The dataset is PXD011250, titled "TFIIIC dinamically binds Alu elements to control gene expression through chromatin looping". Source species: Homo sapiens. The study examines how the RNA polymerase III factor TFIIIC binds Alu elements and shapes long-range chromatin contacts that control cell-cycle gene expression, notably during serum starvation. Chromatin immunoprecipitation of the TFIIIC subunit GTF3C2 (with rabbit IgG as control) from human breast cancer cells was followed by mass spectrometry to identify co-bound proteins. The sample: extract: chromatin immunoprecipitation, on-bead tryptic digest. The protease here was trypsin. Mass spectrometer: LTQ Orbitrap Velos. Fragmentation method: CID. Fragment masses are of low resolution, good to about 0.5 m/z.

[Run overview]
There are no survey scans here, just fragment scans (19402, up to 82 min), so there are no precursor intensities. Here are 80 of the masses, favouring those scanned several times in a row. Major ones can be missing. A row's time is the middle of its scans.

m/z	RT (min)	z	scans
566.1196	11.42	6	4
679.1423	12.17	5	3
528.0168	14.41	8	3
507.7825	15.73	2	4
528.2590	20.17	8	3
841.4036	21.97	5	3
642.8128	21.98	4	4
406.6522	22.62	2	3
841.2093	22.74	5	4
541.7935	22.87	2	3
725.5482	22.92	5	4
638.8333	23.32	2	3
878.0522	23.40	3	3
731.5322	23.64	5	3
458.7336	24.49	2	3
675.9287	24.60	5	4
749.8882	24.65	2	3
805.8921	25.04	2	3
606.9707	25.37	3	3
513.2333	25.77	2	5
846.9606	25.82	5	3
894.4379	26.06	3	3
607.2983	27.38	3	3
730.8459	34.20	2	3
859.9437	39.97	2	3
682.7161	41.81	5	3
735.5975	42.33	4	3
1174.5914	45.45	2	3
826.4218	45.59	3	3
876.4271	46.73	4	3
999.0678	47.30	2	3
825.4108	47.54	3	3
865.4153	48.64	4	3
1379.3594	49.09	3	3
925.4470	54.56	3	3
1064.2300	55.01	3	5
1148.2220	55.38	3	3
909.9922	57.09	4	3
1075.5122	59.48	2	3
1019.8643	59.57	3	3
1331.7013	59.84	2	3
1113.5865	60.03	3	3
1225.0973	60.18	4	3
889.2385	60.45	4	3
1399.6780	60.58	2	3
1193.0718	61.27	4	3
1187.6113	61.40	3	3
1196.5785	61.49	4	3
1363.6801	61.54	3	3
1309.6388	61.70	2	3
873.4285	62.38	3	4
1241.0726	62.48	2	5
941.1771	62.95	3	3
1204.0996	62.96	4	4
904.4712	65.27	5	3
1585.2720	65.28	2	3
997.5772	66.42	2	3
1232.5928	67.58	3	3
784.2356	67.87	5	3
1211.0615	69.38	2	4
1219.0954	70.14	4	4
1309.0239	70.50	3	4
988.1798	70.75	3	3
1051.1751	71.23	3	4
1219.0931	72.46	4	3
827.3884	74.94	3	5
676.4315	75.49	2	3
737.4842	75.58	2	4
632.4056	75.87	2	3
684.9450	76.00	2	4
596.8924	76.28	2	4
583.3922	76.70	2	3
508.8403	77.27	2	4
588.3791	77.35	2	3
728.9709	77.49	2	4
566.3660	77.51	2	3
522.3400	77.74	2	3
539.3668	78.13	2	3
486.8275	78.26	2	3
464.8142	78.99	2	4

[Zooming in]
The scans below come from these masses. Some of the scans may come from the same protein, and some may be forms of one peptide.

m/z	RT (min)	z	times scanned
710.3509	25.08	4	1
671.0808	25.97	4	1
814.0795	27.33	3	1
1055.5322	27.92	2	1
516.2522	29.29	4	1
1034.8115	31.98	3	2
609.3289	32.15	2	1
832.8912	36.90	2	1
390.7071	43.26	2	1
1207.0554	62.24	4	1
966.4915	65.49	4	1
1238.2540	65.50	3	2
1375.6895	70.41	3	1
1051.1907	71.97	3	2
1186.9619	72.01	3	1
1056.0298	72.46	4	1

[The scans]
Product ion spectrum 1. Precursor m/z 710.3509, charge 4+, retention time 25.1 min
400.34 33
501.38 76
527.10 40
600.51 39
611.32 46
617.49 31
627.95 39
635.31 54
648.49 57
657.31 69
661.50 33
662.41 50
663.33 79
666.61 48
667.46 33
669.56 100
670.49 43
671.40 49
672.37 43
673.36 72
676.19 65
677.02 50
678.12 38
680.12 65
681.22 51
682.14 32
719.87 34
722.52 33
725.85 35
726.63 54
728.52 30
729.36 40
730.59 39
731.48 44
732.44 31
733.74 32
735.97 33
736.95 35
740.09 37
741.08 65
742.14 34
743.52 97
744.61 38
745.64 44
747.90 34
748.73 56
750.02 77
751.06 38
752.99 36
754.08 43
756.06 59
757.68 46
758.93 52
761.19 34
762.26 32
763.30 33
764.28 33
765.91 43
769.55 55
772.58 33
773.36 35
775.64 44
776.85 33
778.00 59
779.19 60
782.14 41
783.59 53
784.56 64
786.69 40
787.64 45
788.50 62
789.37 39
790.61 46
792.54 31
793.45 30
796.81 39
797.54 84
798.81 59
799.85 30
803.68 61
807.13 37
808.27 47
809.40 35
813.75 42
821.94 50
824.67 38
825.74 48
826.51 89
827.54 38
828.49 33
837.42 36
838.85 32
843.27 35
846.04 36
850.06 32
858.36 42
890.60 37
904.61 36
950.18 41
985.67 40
What it could be:
1. QRQEEPPPGPQRPDQ[Deamidated]SAAAAGPGDPKR [low, 50%]
2. QRQ[Deamidated]EEPPPGPQRPDQSAAAAGPGDPKR [very low, 15%]
3. QRQEEPPPGPQ[Deamidated]RPDQSAAAAGPGDPKR [very low, 10%]
4. Q[Deamidated]RQEEPPPGPQRPDQSAAAAGPGDPKR [very low, 5%]
The peaks do not settle the modification site.
Matched peaks (first sequence): y3+ at 400.34, y6+ at 669.56, y6+ M+1 at 670.49, b5+ or y14++ at 671.40, y7+ at 726.63, y8+ at 797.54, b14++ at 807.13

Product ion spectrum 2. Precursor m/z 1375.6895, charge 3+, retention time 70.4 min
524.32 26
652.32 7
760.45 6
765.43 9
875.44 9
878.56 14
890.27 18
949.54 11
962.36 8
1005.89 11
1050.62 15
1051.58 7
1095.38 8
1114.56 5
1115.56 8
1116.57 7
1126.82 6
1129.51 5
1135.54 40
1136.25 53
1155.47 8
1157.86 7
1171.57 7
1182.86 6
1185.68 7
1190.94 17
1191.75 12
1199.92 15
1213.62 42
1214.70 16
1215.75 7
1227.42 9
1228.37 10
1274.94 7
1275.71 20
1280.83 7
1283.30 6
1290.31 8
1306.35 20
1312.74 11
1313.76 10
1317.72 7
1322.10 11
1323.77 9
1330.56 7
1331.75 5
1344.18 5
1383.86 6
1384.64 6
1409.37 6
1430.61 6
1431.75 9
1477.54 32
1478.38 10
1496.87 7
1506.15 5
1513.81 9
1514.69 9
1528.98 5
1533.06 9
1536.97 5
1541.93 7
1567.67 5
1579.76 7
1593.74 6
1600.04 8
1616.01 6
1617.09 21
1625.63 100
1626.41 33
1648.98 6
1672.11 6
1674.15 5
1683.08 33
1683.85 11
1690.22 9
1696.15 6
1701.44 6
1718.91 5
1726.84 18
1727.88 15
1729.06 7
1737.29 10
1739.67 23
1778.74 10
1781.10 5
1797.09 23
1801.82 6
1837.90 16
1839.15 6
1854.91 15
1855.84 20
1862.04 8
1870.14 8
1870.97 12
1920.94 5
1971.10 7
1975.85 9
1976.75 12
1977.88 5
What it could be:
1. ALEAFDLDPAQWGVN[Deamidated]VQPYSGSPANLAVYTALLQPHDR [very low, 35%]
2. ALEAFDLDPAQWGVNVQPYSGSPAN[Deamidated]LAVYTALLQPHDR [very low, 20%]
3. ALEAFDLDPAQWGVNVQ[Deamidated]PYSGSPANLAVYTALLQPHDR [very low, 20%]
4. ALEAFDLDPAQWGVNVQPYSGSPANLAVYTALLQPHDR isolated at M+1 [very low, 5%]
Matched peaks (first sequence): y4+ at 524.32, y5+ at 652.32, b7+ at 760.45, y6+ at 765.43, b8+ at 875.44, y7+ at 878.56, y16++ at 890.27, y8+ at 949.54, y19++ at 1005.89, y9+ at 1050.62, y9+ M+1 at 1051.58, y21++ at 1135.54, b11+ at 1171.57, y22++ at 1199.92, y10+ at 1213.62, y10+ M+1 at 1214.70, b25-H2O++ at 1306.35, y11+ at 1312.74, y11+ M+1 at 1313.76, y12+ at 1383.86, y27++ at 1477.54, y13+ at 1496.87, b14+ at 1513.81, b14+ M+1 at 1514.69, y28-H2O++ at 1533.06, y28++ at 1541.93, b30-H2O++ at 1579.76, y30-H2O++ at 1617.09, y30++ at 1625.63, y31++ at 1683.08, b33++ at 1737.29, b17-H2O+ at 1837.90, b17+ at 1855.84, y34-H2O++ at 1862.04, y34++ at 1870.97, y36++ at 1971.10, b37++ at 1975.85

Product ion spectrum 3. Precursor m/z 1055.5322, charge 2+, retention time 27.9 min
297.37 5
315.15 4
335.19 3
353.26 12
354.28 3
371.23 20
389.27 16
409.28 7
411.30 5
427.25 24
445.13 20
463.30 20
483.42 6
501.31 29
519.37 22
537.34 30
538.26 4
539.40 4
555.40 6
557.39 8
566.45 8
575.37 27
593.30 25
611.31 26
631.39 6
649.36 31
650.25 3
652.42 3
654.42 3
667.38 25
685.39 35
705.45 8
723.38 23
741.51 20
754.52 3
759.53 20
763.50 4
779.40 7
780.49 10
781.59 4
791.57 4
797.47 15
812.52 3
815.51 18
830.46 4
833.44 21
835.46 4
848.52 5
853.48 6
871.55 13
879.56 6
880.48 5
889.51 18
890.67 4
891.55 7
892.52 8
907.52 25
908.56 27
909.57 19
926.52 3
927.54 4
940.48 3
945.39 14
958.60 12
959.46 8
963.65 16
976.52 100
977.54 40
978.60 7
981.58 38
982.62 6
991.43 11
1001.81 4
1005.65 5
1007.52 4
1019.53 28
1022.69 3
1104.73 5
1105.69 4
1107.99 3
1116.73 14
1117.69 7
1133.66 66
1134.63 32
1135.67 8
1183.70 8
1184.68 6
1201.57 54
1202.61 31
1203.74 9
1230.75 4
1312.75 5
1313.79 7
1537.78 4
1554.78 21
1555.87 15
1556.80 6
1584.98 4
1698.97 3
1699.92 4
What it could be:
1. KIGQQPQQ[Deamidated]PGAPPQQDYTK [medium, 75%]
2. KIGQQPQ[Deamidated]QPGAPPQQDYTK [very low, 20%]
The peaks do not settle the modification site.
Matched peaks (first sequence): b4-H2O+ at 409.28, y3+ at 411.30, b4+ at 427.25, b5-H2O+ at 537.34, b5+ at 555.40, b6+ at 652.42, y5+ at 654.42, b7-NH3+ at 763.50, b7+ at 780.49, b7+ M+1 at 781.59, y15-H2O++ at 833.44, y7+ at 879.56, b8-H2O+ at 891.55, b8-NH3+ at 892.52, y8-H2O+ at 958.60, y8+ at 976.52, y8+ M+1 at 977.54, y18++ at 991.43, y10+ at 1104.73, y10+ M+1 at 1105.69, b11-H2O+ at 1116.73, y11-H2O+ at 1183.70, y11+ at 1201.57, y11+ M+1 at 1202.61, y12-H2O+ at 1312.75, y14-H2O+ at 1537.78, b15+ at 1584.98, b16+ at 1699.92

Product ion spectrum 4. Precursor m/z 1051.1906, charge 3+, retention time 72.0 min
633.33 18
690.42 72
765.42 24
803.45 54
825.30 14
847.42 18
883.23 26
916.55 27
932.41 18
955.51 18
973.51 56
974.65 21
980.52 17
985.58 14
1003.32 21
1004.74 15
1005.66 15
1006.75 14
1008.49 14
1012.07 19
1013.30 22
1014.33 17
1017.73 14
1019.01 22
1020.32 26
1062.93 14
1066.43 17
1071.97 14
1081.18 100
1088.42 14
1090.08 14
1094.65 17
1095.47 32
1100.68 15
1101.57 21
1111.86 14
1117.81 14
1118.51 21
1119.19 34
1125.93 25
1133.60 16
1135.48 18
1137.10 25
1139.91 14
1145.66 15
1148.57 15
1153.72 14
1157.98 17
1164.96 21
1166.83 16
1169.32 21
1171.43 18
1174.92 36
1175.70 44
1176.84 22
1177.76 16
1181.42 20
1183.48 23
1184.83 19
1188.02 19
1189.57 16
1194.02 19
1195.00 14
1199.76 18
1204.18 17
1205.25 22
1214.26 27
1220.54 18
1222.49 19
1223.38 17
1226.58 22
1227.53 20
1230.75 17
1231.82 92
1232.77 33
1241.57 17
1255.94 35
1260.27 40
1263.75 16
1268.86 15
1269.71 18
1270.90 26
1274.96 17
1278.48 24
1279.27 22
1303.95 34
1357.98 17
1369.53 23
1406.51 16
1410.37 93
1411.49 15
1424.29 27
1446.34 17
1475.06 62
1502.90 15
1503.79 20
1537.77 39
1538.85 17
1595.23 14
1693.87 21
What it could be:
1. VFEM[Oxidation]IESQDPTMIGVAVDTVGILGSNVEGK [fairly high, 90%]
Matched peaks: y6+ at 633.33, y7+ at 690.42, b6+ at 765.42, y8+ at 803.45, b15++ at 847.42, b16++ at 883.23, y9+ at 916.55, b17++ at 932.41, y10-H2O+ at 955.51, y10+ at 973.51, y10+ M+1 at 974.65, b8+ or y20++ at 980.52, b20-H2O++ at 1081.18, b20++ at 1090.08, b9+ at 1095.47, b21++ at 1118.51, b22++ at 1174.92, b23++ at 1231.82, b24++ at 1260.27, b25++ at 1303.95, b27++ at 1410.37, b28++ at 1475.06, b13+ at 1537.77, b13+ M+1 at 1538.85, b15+ at 1693.87

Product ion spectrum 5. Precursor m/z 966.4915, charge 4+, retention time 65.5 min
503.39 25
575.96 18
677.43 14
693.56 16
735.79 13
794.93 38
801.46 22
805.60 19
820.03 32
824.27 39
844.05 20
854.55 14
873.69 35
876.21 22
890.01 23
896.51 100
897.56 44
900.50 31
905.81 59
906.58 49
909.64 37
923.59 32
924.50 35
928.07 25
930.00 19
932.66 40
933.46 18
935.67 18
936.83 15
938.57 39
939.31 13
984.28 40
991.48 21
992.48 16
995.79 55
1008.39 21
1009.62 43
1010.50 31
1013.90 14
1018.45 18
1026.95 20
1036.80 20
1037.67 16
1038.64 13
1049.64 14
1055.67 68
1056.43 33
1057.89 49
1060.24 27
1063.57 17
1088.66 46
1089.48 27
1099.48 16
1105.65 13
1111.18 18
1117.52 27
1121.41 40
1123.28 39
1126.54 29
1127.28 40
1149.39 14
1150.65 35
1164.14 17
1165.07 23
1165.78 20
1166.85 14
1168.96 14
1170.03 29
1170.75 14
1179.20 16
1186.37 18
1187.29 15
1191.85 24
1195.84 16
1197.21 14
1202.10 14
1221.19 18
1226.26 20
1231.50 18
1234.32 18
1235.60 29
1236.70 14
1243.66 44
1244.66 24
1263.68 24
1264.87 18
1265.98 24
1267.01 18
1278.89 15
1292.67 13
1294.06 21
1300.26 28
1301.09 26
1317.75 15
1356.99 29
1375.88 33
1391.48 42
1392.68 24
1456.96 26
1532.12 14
What it could be:
1. EIIQDVTLHDLDVANARPQGGQDILSMMGQLMKPK isolated at M+1 [low, 45%]
2. EIIQDVTLHDLDVAN[Deamidated]ARPQGGQDILSMMGQLMKPK [very low, 15%]
3. EIIQ[Deamidated]DVTLHDLDVANARPQGGQDILSMMGQLMKPK [very low, 10%]
4. EIIQDVTLHDLDVANARPQ[Deamidated]GGQDILSMMGQLMKPK [very low, 5%]
Matched peaks (first sequence): y4+ at 503.39, y10++ at 575.96, y7+ at 801.46, y23+++ at 824.27, y25+++ at 900.50, y8+ at 932.66, y26+++ at 938.57, y27+++ at 984.28, b9+ at 1049.64, y29+++ at 1055.67, y19++ at 1057.89, y9+ at 1063.57, y30+++ at 1088.66, y31+++ at 1127.28, y10+ or y21++ at 1150.65, y22++ or b22++ at 1186.37, y23++ at 1235.60, b23++ at 1243.66, y11+ at 1263.68, y11+ M+1 at 1264.87, b24++ at 1300.26, b25++ at 1356.99

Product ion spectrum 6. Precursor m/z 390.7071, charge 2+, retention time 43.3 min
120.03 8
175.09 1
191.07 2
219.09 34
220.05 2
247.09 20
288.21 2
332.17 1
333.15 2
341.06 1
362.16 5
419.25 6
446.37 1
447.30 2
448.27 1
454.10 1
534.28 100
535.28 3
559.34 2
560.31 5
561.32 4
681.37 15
What it could be:
1. FVSISDL [low, 45%]
Matched peaks: a2+ at 219.09, y2+ or b2+ at 247.09, a4+ at 419.25, y5+ at 534.28, y5+ M+1 at 535.28

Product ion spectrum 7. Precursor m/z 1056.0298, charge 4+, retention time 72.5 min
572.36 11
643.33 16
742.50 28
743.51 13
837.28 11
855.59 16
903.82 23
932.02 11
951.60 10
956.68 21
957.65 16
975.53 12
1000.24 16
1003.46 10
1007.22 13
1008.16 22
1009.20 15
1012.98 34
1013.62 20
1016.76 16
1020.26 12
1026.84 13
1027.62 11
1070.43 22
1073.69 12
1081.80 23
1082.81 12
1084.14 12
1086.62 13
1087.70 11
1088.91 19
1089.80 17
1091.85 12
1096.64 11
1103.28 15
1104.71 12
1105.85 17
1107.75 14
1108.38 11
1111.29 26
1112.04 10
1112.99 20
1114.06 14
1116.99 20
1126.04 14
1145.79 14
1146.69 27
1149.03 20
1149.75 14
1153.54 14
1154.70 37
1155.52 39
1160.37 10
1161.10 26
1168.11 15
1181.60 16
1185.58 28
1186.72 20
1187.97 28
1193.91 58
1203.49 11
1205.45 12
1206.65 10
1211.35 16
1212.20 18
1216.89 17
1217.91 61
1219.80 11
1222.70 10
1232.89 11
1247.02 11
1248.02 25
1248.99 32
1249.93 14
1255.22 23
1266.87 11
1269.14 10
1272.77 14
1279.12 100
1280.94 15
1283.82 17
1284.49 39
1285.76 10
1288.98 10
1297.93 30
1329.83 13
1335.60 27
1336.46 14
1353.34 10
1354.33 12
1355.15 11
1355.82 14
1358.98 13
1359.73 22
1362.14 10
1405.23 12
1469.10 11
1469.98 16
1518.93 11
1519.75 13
What it could be:
1. AIQAYGMKPHDIFEANDLFEN[Deamidated]GNMTQVQTTLVALAGLAK [medium, 70%]
2. AIQAYGMKPHDIFEAN[Deamidated]DLFENGNMTQVQTTLVALAGLAK [very low, 10%]
3. AIQ[Deamidated]AYGMKPHDIFEANDLFENGNMTQVQTTLVALAGLAK [very low, 10%]
4. AIQAYGMKPHDIFEANDLFENGN[Deamidated]MTQVQTTLVALAGLAK [very low, 5%]
The peaks do not settle the modification site.
Matched peaks (first sequence): y6+ at 572.36, y7+ at 643.33, y8+ at 742.50, y8+ M+1 at 743.51, y9+ at 855.59, b17++ at 951.60, y10+ at 956.68, y10+ M+1 at 957.65, b18++ at 1008.16, b27+++ at 1012.98, y12+ at 1185.58, y12+ M+1 at 1186.72, b32+++ at 1193.91, b21++ at 1203.49, y23++ at 1217.91, y13+ at 1284.49, b25++ at 1405.23, b26++ at 1469.10, b27++ at 1518.93

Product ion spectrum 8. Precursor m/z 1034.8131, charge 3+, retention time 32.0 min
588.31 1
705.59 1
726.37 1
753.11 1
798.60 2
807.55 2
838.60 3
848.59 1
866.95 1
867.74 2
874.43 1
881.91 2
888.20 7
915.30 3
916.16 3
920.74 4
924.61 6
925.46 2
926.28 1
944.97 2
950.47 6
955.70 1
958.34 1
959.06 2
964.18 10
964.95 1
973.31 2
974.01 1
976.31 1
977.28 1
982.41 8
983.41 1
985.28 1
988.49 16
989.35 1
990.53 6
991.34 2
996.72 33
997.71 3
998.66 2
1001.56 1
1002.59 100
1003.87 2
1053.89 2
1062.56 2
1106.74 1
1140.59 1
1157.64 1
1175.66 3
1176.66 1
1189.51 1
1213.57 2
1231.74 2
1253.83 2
What it could be: none found

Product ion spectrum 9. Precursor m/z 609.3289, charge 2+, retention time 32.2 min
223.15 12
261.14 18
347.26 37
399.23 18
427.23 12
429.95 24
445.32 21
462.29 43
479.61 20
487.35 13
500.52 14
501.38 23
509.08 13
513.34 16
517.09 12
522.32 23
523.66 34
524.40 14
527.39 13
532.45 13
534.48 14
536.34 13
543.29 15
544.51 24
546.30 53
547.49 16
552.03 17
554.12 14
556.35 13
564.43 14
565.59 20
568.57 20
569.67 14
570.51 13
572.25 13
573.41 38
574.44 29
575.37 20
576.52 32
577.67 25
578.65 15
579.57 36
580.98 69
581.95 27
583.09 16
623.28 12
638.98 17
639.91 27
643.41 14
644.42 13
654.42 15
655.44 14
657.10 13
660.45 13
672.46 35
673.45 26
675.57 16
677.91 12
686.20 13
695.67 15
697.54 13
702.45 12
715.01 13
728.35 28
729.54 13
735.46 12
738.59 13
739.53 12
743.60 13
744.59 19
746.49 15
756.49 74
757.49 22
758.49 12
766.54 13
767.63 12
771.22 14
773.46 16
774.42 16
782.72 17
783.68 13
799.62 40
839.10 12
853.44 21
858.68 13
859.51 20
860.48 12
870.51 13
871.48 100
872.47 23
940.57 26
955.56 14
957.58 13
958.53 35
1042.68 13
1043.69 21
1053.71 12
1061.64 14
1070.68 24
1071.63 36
What it could be:
1. RPYEPIN[Deamidated]SIK [high, 98%]
Matched peaks: y3+ at 347.26, b3-H2O+ at 399.23, y4-NH3+ at 445.32, y4+ at 462.29, b4+ at 546.30, b4+ M+1 at 547.49, y5+ at 575.37, b5+ at 643.41, y6-H2O+ at 654.42, y6+ at 672.46, b6+ at 756.49, b6+ M+1 at 757.49, b7-H2O+ at 853.44, b7+ at 871.48, b7+ M+1 at 872.47, b8+ at 958.53, y9+ at 1061.64, b9+ at 1071.63

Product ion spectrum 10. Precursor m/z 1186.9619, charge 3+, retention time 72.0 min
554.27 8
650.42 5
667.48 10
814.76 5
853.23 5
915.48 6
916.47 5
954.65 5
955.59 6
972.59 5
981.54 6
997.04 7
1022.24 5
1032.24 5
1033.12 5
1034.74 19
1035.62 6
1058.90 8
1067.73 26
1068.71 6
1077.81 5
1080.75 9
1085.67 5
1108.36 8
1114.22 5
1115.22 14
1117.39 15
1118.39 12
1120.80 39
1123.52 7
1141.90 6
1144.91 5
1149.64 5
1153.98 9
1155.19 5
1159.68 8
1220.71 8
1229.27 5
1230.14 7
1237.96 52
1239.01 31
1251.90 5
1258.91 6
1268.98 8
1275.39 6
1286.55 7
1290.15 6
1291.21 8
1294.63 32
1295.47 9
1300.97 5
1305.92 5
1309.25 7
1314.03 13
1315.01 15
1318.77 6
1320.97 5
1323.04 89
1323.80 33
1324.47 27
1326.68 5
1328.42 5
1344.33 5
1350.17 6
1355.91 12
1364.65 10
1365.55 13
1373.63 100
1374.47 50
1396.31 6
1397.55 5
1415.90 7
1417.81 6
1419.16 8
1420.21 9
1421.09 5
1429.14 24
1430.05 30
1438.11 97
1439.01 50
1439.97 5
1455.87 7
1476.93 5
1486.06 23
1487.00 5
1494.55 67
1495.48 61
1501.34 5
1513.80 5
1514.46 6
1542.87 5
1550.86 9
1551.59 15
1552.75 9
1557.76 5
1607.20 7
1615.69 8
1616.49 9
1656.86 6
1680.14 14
What it could be:
1. TVEELLETGLIQVATKEEELNAIRTENSSLTK [high, 99%]
Matched peaks: b5-H2O+ at 554.27, y12++ or b6-H2O+ at 667.48, b8+ at 915.48, y17++ at 981.54, y19++ at 1067.73, b10+ at 1085.67, y20++ at 1117.39, y22++ at 1237.96, y23++ at 1294.63, y24++ at 1323.04, b12+ at 1326.68, y25++ at 1373.63, y26++ at 1438.11, b26++ at 1455.87, y27++ at 1494.55, y28++ at 1550.86, y30++ at 1680.14

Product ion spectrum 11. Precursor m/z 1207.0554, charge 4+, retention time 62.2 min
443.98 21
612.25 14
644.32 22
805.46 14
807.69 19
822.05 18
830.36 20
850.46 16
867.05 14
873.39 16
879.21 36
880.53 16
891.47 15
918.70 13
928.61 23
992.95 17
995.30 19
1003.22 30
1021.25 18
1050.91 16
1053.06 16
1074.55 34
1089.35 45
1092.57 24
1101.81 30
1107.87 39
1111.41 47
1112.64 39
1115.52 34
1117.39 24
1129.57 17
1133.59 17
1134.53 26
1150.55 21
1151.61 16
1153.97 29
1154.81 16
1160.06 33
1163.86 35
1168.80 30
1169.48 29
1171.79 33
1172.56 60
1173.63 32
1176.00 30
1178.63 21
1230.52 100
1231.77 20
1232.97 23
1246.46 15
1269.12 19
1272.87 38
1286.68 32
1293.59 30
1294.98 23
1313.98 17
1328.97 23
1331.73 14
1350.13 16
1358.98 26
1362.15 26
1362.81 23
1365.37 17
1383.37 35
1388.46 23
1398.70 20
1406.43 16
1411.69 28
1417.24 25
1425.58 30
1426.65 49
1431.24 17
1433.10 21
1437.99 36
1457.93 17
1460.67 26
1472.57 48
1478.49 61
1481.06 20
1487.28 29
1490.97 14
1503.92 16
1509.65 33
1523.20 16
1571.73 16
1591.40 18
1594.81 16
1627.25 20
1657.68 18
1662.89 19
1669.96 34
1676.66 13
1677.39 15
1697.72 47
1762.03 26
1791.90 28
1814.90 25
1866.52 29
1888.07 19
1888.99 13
What it could be: unidentified

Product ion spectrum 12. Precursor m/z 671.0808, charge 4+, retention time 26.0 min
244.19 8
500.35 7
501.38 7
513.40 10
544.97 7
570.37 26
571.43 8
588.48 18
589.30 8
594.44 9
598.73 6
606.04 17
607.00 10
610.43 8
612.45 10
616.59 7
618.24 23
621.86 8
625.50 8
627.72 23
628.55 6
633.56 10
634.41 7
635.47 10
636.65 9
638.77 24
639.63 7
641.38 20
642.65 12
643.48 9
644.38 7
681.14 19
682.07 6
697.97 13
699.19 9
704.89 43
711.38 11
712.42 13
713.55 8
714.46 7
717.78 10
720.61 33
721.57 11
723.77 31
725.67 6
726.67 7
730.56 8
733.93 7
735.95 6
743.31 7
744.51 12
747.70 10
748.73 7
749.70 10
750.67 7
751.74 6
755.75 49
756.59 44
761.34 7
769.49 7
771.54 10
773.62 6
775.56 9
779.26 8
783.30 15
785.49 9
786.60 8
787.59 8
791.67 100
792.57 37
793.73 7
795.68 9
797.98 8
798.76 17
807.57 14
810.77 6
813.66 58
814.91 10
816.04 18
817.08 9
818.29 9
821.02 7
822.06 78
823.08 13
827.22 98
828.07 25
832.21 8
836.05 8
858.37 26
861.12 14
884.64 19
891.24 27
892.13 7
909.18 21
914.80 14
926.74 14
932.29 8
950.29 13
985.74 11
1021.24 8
What it could be:
1. QRQEEPPPGPQRPDQSAAAAGPGDPK [high, 99%]
Matched peaks: y2+ at 244.19, y5+ at 513.40, y6+ at 570.37, y6+ M+1 at 571.43, y7+ or y14++ at 641.38, b20+++ at 704.89, y8+ at 712.42, b21+++ at 723.77, b13++ at 749.70, y9+ or y16++ at 783.30, b24+++ at 813.66, y17++ at 832.21, y19++ at 909.18, b17++ at 950.29, b18++ at 985.74, b19++ at 1021.24

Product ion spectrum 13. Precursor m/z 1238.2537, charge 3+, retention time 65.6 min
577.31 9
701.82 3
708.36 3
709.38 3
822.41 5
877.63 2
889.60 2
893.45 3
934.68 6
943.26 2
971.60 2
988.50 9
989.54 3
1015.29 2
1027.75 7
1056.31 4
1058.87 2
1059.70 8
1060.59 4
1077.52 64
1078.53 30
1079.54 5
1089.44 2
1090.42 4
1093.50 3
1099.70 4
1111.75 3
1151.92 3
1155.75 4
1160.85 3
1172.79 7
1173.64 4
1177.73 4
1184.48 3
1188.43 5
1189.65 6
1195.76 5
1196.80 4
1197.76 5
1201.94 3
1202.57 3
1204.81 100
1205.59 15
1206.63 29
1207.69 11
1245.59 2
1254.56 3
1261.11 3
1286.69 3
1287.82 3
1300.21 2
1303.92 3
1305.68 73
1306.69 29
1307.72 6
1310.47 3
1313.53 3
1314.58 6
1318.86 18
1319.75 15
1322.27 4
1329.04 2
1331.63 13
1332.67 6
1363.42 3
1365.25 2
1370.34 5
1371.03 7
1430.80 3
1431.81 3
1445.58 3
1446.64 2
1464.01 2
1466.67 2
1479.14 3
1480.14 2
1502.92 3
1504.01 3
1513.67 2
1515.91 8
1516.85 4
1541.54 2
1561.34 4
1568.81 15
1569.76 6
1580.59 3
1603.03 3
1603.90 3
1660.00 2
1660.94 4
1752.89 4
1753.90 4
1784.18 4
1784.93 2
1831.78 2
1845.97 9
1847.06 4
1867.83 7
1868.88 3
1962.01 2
What it could be:
1. KIGYNPDTVAFVPISGWN[Deamidated]GDNM[Oxidation]LEPSANMPWFK [fairly high, 85%]
2. KIGYNPDTVAFVPISGWNGDN[Deamidated]M[Oxidation]LEPSANMPWFK [very low, 5%]
The peaks do not settle the modification site.
Matched peaks (first sequence): y4+ at 577.31, y5+ at 708.36, y6+ at 822.41, b8+ at 889.60, y7+ at 893.45, b9+ at 988.50, b9+ M+1 at 989.54, y9+ at 1077.52, y9+ M+1 at 1078.53, b22++ at 1197.76, y21++ at 1204.81, y10+ or b11+ at 1206.63, b12+ at 1305.68, b12+ M+1 at 1306.69, b24++ or y23-H2O++ at 1318.86, y12+ at 1466.67, b14+ at 1515.91, b14+ M+1 at 1516.85, b29++ at 1568.81, b16+ at 1660.00, y15+ at 1752.89, y15+ M+1 at 1753.90, b17+ at 1845.97, b17+ M+1 at 1847.06, y16+ at 1867.83, y16+ M+1 at 1868.88

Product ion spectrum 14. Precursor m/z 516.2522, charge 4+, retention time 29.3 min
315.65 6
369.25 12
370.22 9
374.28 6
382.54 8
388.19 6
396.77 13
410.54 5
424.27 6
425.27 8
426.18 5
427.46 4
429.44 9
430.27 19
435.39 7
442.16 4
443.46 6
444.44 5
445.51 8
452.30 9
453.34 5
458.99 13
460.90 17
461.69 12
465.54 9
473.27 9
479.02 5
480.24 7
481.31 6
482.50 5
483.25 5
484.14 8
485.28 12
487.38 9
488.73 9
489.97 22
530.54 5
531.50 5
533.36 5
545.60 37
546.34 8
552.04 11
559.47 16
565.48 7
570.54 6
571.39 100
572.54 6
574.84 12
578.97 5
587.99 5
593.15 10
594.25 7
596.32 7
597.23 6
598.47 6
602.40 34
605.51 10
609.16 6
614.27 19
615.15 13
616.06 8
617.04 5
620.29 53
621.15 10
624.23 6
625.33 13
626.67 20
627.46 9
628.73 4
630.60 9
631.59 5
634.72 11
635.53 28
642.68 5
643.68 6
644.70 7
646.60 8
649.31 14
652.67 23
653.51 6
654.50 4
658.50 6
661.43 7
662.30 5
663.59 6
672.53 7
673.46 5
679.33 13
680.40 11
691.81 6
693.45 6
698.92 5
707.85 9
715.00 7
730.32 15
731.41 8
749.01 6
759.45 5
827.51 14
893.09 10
What it could be:
1. IHNAENIQPGEQ[Deamidated]KYEYK [very low, 25%]
2. IHNAENIQ[Deamidated]PGEQKYEYK [very low, 10%]
3. IHNAEN[Deamidated]IQPGEQKYEYK [very low, 10%]
4. IHN[Deamidated]AENIQPGEQKYEYK [very low, 5%]
The peaks do not settle the modification site.
Matched peaks (first sequence): b7++ at 396.77, b8++ at 460.90, y9++ at 571.39, y4+ or b11++ at 602.40, b6+ at 679.33, y5+ at 730.32, y5+ M+1 at 731.41

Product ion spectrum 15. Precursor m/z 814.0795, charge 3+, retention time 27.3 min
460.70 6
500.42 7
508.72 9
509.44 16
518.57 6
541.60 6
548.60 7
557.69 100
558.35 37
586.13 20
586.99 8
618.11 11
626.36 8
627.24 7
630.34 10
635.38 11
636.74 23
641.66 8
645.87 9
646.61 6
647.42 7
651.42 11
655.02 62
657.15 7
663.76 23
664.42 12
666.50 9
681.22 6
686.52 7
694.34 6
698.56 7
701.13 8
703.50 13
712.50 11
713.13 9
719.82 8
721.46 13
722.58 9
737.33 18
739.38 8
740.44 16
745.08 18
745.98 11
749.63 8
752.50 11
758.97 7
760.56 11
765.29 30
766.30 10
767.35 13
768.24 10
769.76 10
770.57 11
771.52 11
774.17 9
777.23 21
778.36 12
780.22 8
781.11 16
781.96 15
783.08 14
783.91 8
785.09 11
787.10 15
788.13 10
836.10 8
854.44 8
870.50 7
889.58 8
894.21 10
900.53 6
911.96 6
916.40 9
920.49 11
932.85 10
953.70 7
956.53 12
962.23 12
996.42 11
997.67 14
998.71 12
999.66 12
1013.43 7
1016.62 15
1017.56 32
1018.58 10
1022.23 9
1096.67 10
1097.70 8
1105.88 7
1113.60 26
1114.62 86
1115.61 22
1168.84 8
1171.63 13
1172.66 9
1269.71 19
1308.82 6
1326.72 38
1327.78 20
What it could be:
1. VLGQSSSKPAAAATGPPPGN[Deamidated]TSSTQK [medium, 80%]
2. VLGQSSSKPAAAATGPPPGNTSSTQ[Deamidated]K [very low, 5%]
The peaks do not settle the modification site.
Matched peaks (first sequence): y9++ at 460.70, y10++ at 509.44, y11++ at 557.69, b14++ at 635.38, y13++ at 636.74, y6+ at 651.42, b15-H2O++ at 655.02, b16++ at 712.50, y9+ at 920.49, y10+ at 1017.56, y10+ M+1 at 1018.58, y22++ at 1022.23, y11+ or y24++ at 1114.62, y12+ at 1171.63, y12+ M+1 at 1172.66, b14+ at 1269.71, b15+ at 1326.72, b15+ M+1 at 1327.78

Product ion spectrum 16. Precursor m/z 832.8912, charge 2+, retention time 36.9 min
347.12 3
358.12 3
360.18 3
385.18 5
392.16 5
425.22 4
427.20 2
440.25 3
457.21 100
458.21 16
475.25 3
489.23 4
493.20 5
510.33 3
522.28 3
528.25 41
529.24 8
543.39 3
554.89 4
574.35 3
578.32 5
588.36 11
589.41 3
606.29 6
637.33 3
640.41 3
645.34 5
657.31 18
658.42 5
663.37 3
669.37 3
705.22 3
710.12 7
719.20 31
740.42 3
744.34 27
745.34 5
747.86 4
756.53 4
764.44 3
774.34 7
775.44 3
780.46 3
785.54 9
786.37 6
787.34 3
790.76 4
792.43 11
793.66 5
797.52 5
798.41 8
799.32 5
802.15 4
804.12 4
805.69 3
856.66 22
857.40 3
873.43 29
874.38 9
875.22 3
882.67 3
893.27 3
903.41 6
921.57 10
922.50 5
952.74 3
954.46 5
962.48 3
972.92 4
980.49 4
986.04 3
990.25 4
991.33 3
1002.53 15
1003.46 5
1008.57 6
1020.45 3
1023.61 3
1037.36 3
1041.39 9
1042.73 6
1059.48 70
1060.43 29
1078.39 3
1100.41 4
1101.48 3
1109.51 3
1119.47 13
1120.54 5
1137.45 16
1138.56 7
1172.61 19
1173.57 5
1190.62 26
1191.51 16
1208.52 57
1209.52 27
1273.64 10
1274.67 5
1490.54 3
What it could be:
1. VEYTLGEESEAPGQR [high, 99%]
Matched peaks: y3+ at 360.18, b3+ at 392.16, y4-NH3+ at 440.25, y4+ at 457.21, y4+ M+1 at 458.21, b4-H2O+ at 475.25, b4+ at 493.20, y5-H2O+ at 510.33, y5+ at 528.25, y5+ M+1 at 529.24, a5+ at 578.32, b5-H2O+ at 588.36, b5-H2O+ M+1 at 589.41, b5+ at 606.29, y12++ at 637.33, y6-NH3+ at 640.41, b6-H2O+ at 645.34, y6+ at 657.31, y6+ M+1 at 658.42, b6+ at 663.37, y13++ at 719.20, y7+ at 744.34, y7+ M+1 at 745.34, b7-H2O+ at 774.34, b7-H2O+ M+1 at 775.44, b7+ at 792.43, y8+ at 873.43, y8+ M+1 at 874.38, b8-H2O+ at 903.41, b8+ at 921.57, b8+ M+1 at 922.50, a9+ at 980.49, y9+ at 1002.53, y9+ M+1 at 1003.46, b9+ at 1008.57, y10-H2O+ at 1041.39, y10+ at 1059.48, y10+ M+1 at 1060.43, a10+ at 1109.51, b10-H2O+ at 1119.47, b10-H2O+ M+1 at 1120.54, b10+ at 1137.45, b10+ M+1 at 1138.56, y11+ at 1172.61, y11+ M+1 at 1173.57, b11-H2O+ at 1190.62, b11-H2O+ M+1 at 1191.51, b11+ at 1208.52, b11+ M+1 at 1209.52, y12+ at 1273.64, y12+ M+1 at 1274.67

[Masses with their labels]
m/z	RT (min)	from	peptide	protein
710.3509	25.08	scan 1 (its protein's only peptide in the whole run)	QRQEEPPPGPQRPDQ[Deamidated]SAAAAGPGDPKR (uncertain)	TRIR, if the peptide is right (rests on one peptide)
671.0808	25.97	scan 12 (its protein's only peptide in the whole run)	QRQEEPPPGPQRPDQSAAAAGPGDPK	TRIR (rests on one peptide)
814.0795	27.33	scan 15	VLGQSSSKPAAAATGPPPGN[Deamidated]TSSTQK (site uncertain)	ADNP
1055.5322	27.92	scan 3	KIGQQPQQ[Deamidated]PGAPPQQDYTK (site uncertain)	KHSRP
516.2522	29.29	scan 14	IHNAENIQPGEQ[Deamidated]KYEYK (only a guess)	EIF4G1, if the peptide is right
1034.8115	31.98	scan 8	unknown	-
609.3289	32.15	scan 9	RPYEPIN[Deamidated]SIK	GTF3C2
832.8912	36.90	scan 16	VEYTLGEESEAPGQR	EIF4G1
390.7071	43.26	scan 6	FVSISDL (only a guess)	GDI2, if the peptide is right
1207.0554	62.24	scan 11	unknown	-
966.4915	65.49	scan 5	EIIQDVTLHDLDVANARPQGGQDILSMMGQLMKPK isolated at M+1 (only a guess)	RUVBL1, if the peptide is right
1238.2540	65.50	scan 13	KIGYNPDTVAFVPISGWN[Deamidated]GDNM[Oxidation]LEPSANMPWFK (site uncertain)	EEF1A1 (or a close relative)
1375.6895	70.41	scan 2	ALEAFDLDPAQWGVN[Deamidated]VQPYSGSPANLAVYTALLQPHDR (modification uncertain)	SHMT2
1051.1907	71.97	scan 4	VFEM[Oxidation]IESQDPTMIGVAVDTVGILGSNVEGK	PSMD5
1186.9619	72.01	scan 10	TVEELLETGLIQVATKEEELNAIRTENSSLTK	KTN1
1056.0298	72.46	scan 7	AIQAYGMKPHDIFEANDLFEN[Deamidated]GNMTQVQTTLVALAGLAK (site uncertain)	CNN3